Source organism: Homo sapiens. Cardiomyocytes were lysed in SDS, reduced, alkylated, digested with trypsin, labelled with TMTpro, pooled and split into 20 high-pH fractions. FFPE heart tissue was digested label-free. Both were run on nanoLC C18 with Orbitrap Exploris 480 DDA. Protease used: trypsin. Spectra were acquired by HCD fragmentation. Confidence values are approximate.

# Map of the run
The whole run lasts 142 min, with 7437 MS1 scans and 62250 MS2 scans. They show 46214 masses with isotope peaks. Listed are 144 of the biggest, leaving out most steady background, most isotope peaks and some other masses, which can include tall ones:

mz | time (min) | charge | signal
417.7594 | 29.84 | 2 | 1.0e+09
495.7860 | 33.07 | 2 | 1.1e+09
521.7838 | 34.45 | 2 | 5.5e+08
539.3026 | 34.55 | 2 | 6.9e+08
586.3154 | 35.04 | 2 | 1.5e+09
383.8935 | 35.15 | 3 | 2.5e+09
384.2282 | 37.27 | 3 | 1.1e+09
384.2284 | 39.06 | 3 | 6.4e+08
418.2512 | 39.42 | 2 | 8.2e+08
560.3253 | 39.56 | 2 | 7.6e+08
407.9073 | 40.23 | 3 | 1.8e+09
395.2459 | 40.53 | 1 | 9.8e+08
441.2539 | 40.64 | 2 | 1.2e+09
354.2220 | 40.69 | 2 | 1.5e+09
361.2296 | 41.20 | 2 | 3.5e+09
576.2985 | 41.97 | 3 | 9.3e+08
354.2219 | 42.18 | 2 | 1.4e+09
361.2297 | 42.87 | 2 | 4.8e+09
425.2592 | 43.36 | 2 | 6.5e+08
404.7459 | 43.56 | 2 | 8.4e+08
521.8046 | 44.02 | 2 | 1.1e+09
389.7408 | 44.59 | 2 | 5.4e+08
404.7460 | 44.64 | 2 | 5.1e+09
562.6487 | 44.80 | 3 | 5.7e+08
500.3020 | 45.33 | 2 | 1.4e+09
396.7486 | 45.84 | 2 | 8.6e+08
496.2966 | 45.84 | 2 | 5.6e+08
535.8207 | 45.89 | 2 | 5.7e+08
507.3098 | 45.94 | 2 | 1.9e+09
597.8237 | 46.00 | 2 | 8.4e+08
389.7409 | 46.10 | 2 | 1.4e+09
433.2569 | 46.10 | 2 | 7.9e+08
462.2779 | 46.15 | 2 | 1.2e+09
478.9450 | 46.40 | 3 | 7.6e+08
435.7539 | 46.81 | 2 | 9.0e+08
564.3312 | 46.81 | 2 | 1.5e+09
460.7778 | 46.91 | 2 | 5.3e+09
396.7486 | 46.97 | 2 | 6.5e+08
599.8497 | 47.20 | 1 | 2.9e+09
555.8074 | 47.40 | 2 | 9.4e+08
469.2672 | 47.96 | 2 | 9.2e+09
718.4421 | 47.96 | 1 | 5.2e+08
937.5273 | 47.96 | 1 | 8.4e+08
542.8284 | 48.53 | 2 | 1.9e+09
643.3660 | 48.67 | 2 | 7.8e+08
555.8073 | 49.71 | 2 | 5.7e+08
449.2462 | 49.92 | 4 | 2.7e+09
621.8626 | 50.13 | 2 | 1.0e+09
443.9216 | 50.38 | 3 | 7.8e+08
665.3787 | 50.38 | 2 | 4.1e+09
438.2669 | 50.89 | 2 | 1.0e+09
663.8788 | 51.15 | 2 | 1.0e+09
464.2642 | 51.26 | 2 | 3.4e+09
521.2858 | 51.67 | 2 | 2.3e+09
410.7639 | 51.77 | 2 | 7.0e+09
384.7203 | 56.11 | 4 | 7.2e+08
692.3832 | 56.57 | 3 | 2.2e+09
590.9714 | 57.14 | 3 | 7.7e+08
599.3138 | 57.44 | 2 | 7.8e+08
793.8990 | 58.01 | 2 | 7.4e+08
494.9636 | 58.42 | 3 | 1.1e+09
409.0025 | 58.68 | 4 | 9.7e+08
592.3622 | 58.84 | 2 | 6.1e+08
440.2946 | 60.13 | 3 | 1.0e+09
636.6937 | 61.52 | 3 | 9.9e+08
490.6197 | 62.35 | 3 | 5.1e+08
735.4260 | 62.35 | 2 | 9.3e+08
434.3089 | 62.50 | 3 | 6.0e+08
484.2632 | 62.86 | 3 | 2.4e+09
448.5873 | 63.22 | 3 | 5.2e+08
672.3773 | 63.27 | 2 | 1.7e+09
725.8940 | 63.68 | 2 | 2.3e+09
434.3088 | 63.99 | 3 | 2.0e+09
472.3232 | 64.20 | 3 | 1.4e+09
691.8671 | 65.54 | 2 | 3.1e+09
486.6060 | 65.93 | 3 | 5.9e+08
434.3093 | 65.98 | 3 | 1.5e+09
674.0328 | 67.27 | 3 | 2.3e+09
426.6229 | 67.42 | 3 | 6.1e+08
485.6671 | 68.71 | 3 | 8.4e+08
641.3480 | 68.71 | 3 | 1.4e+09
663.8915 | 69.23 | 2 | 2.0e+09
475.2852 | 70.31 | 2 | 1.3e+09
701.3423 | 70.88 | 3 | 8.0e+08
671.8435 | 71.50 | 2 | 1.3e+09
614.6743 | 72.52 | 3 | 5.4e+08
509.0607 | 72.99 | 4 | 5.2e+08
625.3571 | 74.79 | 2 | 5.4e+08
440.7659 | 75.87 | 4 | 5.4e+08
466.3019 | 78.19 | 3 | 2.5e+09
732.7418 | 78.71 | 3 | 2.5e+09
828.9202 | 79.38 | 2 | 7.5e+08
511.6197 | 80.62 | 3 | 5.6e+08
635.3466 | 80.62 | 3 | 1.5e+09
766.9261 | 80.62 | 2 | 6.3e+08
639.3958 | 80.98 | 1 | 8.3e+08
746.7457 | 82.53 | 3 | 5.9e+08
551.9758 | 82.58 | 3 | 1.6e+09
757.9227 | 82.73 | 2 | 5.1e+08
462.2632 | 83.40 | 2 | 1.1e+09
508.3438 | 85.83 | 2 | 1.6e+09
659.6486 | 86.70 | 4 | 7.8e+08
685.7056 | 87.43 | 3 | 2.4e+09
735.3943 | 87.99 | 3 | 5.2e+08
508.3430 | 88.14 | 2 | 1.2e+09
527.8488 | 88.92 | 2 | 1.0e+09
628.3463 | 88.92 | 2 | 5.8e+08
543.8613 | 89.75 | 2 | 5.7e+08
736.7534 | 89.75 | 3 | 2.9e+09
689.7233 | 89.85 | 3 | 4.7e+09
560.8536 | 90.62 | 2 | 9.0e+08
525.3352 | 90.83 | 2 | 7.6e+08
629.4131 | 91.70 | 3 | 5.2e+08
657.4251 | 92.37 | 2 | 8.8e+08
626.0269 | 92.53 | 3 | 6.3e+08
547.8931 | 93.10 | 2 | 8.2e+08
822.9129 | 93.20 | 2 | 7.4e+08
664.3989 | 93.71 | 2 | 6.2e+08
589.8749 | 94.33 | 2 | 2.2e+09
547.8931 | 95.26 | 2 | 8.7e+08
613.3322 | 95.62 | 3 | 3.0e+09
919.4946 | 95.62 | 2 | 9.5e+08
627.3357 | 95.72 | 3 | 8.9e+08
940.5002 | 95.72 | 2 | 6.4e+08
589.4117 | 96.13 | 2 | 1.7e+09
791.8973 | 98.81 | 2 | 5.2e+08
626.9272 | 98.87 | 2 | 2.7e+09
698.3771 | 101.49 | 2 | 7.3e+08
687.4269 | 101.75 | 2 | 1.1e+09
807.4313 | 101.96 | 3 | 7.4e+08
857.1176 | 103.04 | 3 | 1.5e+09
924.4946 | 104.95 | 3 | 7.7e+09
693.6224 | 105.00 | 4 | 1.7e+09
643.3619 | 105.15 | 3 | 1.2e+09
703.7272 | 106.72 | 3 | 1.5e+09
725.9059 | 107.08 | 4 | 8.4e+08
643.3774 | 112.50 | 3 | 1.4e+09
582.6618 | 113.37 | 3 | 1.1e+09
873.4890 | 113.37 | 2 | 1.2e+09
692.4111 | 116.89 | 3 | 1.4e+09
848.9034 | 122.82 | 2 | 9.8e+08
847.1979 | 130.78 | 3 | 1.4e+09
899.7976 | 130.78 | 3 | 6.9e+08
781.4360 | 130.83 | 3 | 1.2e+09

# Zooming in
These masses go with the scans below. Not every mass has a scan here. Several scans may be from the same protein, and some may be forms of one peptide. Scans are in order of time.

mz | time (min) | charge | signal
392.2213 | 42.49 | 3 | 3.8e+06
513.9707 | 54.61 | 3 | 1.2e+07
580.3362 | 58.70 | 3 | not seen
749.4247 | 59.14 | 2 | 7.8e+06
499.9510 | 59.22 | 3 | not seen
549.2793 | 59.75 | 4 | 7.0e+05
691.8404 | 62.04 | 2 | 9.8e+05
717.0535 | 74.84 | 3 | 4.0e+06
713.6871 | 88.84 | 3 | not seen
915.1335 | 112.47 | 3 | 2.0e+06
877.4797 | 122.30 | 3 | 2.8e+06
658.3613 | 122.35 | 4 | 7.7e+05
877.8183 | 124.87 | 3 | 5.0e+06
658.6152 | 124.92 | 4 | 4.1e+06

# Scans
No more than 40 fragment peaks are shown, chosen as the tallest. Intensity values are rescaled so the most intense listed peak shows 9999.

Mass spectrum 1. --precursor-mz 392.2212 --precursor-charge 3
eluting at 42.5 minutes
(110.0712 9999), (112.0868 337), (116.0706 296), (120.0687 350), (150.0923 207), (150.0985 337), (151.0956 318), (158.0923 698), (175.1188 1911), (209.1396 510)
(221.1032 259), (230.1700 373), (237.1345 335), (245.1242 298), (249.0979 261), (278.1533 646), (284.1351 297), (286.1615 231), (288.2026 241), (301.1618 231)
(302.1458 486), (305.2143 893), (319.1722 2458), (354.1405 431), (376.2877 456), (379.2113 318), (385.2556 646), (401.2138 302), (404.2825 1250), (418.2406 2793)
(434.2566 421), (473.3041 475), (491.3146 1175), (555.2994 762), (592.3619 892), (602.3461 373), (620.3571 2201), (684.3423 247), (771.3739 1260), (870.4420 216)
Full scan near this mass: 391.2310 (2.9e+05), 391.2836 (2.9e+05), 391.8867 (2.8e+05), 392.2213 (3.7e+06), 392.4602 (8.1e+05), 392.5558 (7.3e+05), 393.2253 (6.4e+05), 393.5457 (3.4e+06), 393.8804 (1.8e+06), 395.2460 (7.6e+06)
Peak identities:
* 110.07 = immonium H
* 112.09 = immonium R-17
* 158.09 = y1-17
* 175.12 = y1
* 209.14 = internal-HV-28
* 237.13 = internal-HV
* 245.12 = y2-17
* 278.15 = y5^2
* 301.16 = y3-18
* 302.15 = y3-17
* 305.21 = intact tag
* 319.17 = y3
* 354.14 = internal-SEH
* 376.29 = a1
* 379.21 = b4^2
* 401.21 = y4-17
* 404.28 = b1
* 418.24 = y4
* 473.30 = b2-18
* 491.31 = b2
* 555.30 = y5
* 592.36 = a3
* 602.35 = b3-18
* 620.36 = b3
* 684.34 = y6
* 771.37 = y7
Best match: [+304.2071]-VSEHVGSR
Assignment confidence: 0.99

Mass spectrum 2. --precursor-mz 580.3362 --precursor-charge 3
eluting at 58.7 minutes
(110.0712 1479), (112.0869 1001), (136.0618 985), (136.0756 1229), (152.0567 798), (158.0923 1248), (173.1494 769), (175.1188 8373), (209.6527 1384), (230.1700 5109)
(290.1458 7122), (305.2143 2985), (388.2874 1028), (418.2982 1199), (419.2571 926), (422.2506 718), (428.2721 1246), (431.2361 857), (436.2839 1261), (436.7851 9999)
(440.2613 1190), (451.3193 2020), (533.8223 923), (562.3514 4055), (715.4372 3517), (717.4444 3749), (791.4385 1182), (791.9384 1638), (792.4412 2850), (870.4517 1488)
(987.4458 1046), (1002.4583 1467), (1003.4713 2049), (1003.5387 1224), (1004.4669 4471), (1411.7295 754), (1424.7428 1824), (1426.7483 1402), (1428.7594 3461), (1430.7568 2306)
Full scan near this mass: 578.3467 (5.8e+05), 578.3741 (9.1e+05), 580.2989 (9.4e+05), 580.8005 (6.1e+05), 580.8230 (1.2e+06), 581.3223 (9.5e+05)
Peak identities:
* 112.09 = immonium R-17
* 158.09 = y1-17
* 175.12 = y1
* 305.21 = intact tag
* 431.24 = y3
* 533.82 = b4^2
Best match: [+304.2071]-EK[+304.2071]EALEQQR
Assignment confidence: 0.90

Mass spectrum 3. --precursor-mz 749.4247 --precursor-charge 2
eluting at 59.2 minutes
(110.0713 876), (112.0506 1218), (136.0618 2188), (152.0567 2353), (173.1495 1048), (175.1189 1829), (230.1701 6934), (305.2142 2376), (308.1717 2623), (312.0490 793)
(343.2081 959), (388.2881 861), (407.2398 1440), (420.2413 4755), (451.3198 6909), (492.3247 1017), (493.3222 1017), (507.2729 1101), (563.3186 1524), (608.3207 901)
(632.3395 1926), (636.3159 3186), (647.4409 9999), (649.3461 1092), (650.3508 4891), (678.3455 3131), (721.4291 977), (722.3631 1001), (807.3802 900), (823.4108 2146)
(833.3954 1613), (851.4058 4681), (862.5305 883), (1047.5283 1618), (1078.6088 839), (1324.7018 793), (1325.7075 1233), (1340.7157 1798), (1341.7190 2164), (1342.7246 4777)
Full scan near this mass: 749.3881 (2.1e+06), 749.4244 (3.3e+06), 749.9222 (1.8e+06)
Peak identities:
* 305.21 = intact tag
* 420.24 = b1
* 451.32 = y1
* 507.27 = b2
* 608.32 = a3
* 636.32 = b3
* 647.44 = y3
* 823.41 = a5
* 833.40 = b5-18
* 851.41 = b5
* 862.53 = y5
* 1047.53 = b7
* 1078.61 = y7
Best match: [+304.2071]-DSENTPVK[+304.2071]
Assignment confidence: 0.98

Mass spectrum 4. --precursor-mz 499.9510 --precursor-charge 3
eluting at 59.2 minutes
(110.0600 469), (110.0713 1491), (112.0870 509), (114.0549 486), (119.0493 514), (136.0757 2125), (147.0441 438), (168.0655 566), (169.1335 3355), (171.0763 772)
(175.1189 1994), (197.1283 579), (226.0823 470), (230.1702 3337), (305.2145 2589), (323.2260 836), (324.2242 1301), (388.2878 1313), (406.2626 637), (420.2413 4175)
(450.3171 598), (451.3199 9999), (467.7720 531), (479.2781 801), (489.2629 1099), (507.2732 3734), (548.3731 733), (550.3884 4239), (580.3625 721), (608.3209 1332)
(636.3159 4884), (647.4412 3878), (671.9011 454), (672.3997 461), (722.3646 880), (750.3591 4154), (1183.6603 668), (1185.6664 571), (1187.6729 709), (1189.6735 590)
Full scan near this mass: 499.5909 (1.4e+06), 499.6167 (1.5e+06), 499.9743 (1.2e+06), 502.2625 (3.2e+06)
Same neutral mass as scan 3, in a different charge state and at about the same time. The peaks in common include that scan's b1, b2, b3, y1 and y3.
Peak identities:
* 169.13 = internal-PV-28
* 197.13 = internal-PV
* 305.21 = intact tag
* 324.22 = y3^2
* 420.24 = b1
* 451.32 = y1
* 479.28 = a2
* 489.26 = b2-18
* 507.27 = b2
* 550.39 = y2
* 608.32 = a3
* 636.32 = b3
* 647.44 = y3
* 722.36 = a4
* 750.36 = b4
Best match: [+304.2071]-DSENTPVK[+304.2071]
Assignment confidence: 0.99

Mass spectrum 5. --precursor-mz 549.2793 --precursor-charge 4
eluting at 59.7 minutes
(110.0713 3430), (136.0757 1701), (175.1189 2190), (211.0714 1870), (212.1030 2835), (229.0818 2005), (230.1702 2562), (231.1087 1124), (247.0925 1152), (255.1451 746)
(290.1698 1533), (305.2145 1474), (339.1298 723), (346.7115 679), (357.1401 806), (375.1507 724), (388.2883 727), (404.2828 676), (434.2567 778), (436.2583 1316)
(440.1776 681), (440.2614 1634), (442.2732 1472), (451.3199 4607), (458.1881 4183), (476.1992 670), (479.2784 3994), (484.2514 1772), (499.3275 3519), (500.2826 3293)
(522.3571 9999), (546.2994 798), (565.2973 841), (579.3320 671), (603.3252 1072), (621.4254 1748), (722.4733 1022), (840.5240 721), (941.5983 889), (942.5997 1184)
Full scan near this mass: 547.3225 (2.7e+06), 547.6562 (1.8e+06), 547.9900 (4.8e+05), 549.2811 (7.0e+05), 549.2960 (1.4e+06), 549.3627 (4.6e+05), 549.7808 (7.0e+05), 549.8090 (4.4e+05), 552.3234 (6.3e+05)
Peak identities:
* 110.07 = immonium H
* 136.08 = immonium Y
* 175.12 = y1
* 255.15 = y2-17
* 290.17 = b2^2
* 305.21 = intact tag
* 346.71 = b3^2
* 440.26 = y4
* 442.27 = b1
* 546.30 = b7^2
* 579.33 = b2
* 603.33 = y5
Best match: [+304.2071]-HHIIGDNPNSSDYPAPR
Assignment confidence: 0.90

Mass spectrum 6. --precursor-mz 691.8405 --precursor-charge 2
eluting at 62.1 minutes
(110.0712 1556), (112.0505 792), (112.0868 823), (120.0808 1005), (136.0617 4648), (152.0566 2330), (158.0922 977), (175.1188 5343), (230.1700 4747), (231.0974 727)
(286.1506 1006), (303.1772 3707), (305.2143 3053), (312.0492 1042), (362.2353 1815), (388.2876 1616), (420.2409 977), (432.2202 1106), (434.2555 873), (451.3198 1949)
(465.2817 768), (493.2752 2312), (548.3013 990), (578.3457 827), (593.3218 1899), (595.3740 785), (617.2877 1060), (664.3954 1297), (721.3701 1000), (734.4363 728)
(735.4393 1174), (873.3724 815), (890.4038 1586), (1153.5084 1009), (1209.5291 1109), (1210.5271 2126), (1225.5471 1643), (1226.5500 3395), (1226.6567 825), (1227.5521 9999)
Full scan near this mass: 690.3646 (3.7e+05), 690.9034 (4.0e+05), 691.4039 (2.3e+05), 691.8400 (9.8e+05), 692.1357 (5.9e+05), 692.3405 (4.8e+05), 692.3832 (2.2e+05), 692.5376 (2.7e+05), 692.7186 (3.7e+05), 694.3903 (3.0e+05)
Peak identities:
* 112.09 = immonium R-17
* 158.09 = y1-17
* 175.12 = y1
* 286.15 = y2-17
* 303.18 = y2
* 305.21 = intact tag
* 362.24 = b1
* 432.22 = y3
* 465.28 = a2
* 493.28 = b2
* 721.37 = b4
* 873.37 = y7-17
* 890.40 = y7
Best match: [+304.2071]-GMPMTEEQR
Assignment confidence: 0.99

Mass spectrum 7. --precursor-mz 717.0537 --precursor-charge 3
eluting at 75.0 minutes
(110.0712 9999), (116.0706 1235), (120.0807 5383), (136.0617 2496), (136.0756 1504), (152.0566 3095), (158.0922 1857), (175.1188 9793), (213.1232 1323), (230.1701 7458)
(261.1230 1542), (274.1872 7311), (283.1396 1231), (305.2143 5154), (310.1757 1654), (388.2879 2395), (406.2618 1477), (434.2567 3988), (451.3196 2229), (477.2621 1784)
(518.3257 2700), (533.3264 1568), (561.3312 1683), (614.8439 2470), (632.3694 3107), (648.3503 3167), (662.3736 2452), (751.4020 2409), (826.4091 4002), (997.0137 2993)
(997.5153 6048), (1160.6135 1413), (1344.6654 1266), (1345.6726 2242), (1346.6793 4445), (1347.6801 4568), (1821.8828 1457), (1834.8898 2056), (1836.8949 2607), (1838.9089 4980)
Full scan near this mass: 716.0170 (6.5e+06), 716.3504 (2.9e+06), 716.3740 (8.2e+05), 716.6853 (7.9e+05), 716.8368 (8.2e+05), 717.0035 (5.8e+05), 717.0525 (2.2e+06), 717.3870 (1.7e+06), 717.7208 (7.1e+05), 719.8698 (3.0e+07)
Peak identities:
* 136.08 = immonium Y
* 158.09 = y1-17
* 175.12 = y1
* 274.19 = y2
* 305.21 = intact tag
* 406.26 = a1
* 434.26 = b1
* 533.33 = b2
* 648.35 = b3
* 662.37 = b7^2
* 751.40 = y10^2
* 826.41 = y6
Best match: [+304.2071]-EVDGEGK[+304.2071]PYYEVR
Assignment confidence: 0.99

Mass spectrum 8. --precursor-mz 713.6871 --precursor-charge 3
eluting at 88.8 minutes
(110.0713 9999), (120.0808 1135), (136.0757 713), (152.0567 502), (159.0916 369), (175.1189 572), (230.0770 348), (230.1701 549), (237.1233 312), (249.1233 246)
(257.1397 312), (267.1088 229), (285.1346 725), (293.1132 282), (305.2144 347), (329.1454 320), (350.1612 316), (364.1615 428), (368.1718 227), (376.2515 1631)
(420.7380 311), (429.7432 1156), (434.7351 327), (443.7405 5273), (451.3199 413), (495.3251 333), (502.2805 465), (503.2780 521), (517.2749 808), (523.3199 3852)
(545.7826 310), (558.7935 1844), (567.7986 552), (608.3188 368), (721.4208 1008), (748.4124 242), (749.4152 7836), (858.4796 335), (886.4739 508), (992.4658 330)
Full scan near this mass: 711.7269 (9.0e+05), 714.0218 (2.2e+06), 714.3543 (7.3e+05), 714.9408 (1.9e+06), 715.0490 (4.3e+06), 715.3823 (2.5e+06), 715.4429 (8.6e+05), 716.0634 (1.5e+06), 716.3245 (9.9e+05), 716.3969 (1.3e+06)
Peak identities:
* 159.09 = immonium W
* 175.12 = y1
* 305.21 = intact tag
* 502.28 = y4
* 608.32 = y9^2
Best match: [+304.2071]-SSSQDDEEWLRPVMR
Assignment confidence: 0.60

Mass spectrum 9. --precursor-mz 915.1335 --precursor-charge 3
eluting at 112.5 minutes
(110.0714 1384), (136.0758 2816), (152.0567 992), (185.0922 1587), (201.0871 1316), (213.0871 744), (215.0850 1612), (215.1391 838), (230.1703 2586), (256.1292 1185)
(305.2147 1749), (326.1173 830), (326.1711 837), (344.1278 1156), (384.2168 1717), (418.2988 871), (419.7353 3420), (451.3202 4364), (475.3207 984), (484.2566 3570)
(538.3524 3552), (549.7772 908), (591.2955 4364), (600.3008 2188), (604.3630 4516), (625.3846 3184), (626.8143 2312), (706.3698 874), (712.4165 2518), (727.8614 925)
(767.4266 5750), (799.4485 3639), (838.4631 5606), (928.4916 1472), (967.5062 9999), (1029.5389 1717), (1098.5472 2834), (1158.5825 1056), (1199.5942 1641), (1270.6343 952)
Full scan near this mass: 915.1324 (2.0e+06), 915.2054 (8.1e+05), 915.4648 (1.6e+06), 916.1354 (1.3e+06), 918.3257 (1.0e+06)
Peak identities:
* 136.08 = immonium Y
* 201.09 = internal-AE
* 215.14 = internal-TL
* 305.21 = intact tag
* 451.32 = y1
* 475.32 = b2
* 538.35 = y2
* 604.36 = b3
* 625.38 = y3
* 712.42 = y4
* 767.43 = b4
* 799.45 = y5
* 838.46 = b5
* 928.49 = y6
* 967.51 = b6
* 1029.54 = y7
* 1098.55 = b7
* 1158.58 = y8
* 1199.59 = b8
* 1270.63 = b9
Best match: [+304.2071]-GLEYAEMTATTLETESSSSK[+304.2071]
Assignment confidence: 0.99

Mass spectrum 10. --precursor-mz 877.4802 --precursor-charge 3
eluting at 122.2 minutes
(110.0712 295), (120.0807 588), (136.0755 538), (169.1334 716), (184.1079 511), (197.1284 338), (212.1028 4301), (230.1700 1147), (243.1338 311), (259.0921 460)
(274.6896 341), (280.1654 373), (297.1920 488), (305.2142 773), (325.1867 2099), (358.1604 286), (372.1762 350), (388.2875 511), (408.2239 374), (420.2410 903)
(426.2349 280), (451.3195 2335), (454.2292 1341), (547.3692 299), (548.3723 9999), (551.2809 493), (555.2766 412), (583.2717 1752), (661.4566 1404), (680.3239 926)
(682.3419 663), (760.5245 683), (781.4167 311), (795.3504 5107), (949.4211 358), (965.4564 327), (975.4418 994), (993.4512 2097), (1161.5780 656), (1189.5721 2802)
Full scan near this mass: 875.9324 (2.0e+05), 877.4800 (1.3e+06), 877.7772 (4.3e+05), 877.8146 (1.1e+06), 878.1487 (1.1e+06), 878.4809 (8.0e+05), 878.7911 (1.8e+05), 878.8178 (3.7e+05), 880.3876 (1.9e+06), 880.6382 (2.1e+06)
Peak identities:
* 169.13 = internal-PV-28
* 184.11 = internal-PN-28
* 197.13 = internal-PV
* 212.10 = internal-PN
* 243.13 = internal-IE
* 259.09 = internal-EE
* 274.69 = y2^2
* 305.21 = intact tag
* 325.19 = internal-PNI
* 358.16 = internal-EEV
* 372.18 = internal-IEE
* 408.22 = internal-PVPN
* 420.24 = b1
* 451.32 = y1
* 454.23 = internal-PNIE
* 548.37 = y2
* 551.28 = b2
* 583.27 = internal-PNIEE
* 661.46 = y3
* 680.32 = b3
* 682.34 = internal-PNIEEV
* 760.52 = y4
* 795.35 = b4
* 965.46 = a6
* 975.44 = b6-18
* 993.45 = b6
* 1161.58 = a8
* 1189.57 = b8
Best match: [+304.2071]-DMEDPTPVPNIEEVVLPK[+304.2071]
Assignment confidence: 0.99

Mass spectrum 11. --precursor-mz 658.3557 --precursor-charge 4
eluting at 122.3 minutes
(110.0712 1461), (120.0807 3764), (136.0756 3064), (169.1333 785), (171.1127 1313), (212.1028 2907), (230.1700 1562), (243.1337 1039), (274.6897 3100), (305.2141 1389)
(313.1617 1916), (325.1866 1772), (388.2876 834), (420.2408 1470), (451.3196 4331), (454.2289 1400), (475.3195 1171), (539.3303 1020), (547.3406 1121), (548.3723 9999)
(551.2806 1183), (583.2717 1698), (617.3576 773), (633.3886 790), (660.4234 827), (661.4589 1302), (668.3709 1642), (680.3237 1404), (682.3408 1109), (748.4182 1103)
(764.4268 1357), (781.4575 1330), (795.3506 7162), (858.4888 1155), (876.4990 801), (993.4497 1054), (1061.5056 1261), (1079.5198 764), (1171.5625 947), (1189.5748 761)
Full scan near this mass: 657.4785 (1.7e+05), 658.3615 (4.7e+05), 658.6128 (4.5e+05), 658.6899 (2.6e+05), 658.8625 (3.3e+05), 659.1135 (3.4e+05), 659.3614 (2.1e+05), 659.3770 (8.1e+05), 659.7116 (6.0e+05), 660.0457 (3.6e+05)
Same neutral mass as scan 10, in a different charge state and at about the same time. Shared peaks include scan 10's b3, b4, b6, b8, y1, y2, y2^2 and y3.
Peak identities:
* 212.10 = internal-PN
* 243.13 = internal-IE
* 274.69 = y2^2
* 305.21 = intact tag
* 325.19 = internal-PNI
* 420.24 = b1
* 451.32 = y1
* 454.23 = internal-PNIE
* 548.37 = y2
* 551.28 = b2
* 583.27 = internal-PNIEE
* 661.46 = y3
* 680.32 = b3
* 682.34 = internal-PNIEEV
* 795.35 = b4
* 993.45 = b6
* 1171.56 = b8-18
* 1189.57 = b8
Best match: [+304.2071]-DMEDPTPVPNIEEVVLPK[+304.2071]
Assignment confidence: 0.90

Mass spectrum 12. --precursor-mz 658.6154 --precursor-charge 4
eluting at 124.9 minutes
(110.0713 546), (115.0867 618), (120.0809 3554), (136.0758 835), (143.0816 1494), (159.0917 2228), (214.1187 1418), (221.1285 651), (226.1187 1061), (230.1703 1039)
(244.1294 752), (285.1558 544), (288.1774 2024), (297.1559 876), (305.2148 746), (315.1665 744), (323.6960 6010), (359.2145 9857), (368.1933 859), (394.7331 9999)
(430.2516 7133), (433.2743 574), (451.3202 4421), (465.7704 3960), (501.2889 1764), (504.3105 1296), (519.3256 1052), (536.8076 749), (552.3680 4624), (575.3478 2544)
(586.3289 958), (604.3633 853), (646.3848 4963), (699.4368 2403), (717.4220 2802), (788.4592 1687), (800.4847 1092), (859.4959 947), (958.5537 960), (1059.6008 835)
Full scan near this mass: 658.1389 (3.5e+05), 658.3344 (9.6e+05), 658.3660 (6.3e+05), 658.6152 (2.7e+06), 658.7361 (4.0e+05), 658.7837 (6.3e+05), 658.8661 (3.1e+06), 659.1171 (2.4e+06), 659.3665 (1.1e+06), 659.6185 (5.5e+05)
Peak identities:
* 120.08 = immonium F
* 159.09 = immonium W
* 214.12 = internal-AAA
* 226.12 = internal-AAT-18
* 244.13 = internal-AAT
* 285.16 = internal-AAAA
* 305.21 = intact tag
* 315.17 = internal-AAAT
* 433.27 = b1
* 451.32 = y1
* 504.31 = b2
* 552.37 = y2
* 575.35 = b3
* 646.38 = b4
* 699.44 = y3
* 717.42 = b5
* 788.46 = b6
* 800.48 = y4
* 859.50 = b7
* 958.55 = y6
* 1059.60 = y7
Best match: [+304.2071]-QAAAAAAAAAATAAWTGTTFTK[+304.2071]
Assignment confidence: 0.99

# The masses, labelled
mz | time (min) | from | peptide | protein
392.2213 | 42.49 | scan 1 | [+304.2071]-VSEHVGSR | SMARCC1 (or a close relative)
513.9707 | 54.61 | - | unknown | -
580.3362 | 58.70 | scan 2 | [+304.2071]-EK[+304.2071]EALEQQR | SMARCC1
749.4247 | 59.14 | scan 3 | [+304.2071]-DSENTPVK[+304.2071] | SMARCC1
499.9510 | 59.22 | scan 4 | [+304.2071]-DSENTPVK[+304.2071] | SMARCC1
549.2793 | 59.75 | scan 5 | [+304.2071]-HHIIGDNPNSSDYPAPR | NBEA
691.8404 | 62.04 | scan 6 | [+304.2071]-GMPMTEEQR | NBEA
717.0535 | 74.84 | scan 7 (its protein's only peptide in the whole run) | [+304.2071]-EVDGEGK[+304.2071]PYYEVR | DPP3 (rests on one peptide)
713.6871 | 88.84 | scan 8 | [+304.2071]-SSSQDDEEWLRPVMR (uncertain) | SMARCC1, if the peptide is right
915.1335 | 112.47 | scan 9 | [+304.2071]-GLEYAEMTATTLETESSSSK[+304.2071] | NBEA
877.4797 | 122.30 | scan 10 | [+304.2071]-DMEDPTPVPNIEEVVLPK[+304.2071] | SMARCC1
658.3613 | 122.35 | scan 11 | [+304.2071]-DMEDPTPVPNIEEVVLPK[+304.2071] | SMARCC1
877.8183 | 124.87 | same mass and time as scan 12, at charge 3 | [+304.2071]-QAAAAAAAAAATAAWTGTTFTK[+304.2071] | ZFR
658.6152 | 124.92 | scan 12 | [+304.2071]-QAAAAAAAAAATAAWTGTTFTK[+304.2071] | ZFR

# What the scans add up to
- Scans 1, 2, 3, 4, 10 and 11: 4 peptides of SWI/SNF complex subunit SMARCC1 (SMARCC1, Q92922). These scans cover residues 370-387, 394-401, 645-652 and 924-932 of its 1105 residues. 1 of the peptides could also come from a close relative. Scan 8 may belong here too.
- Scans 5, 6 and 9: 3 peptides of Neurobeachin (NBEA, Q8NFP9). These scans cover residues 1231-1250, 1309-1317 and 2757-2773 of its 2946 residues.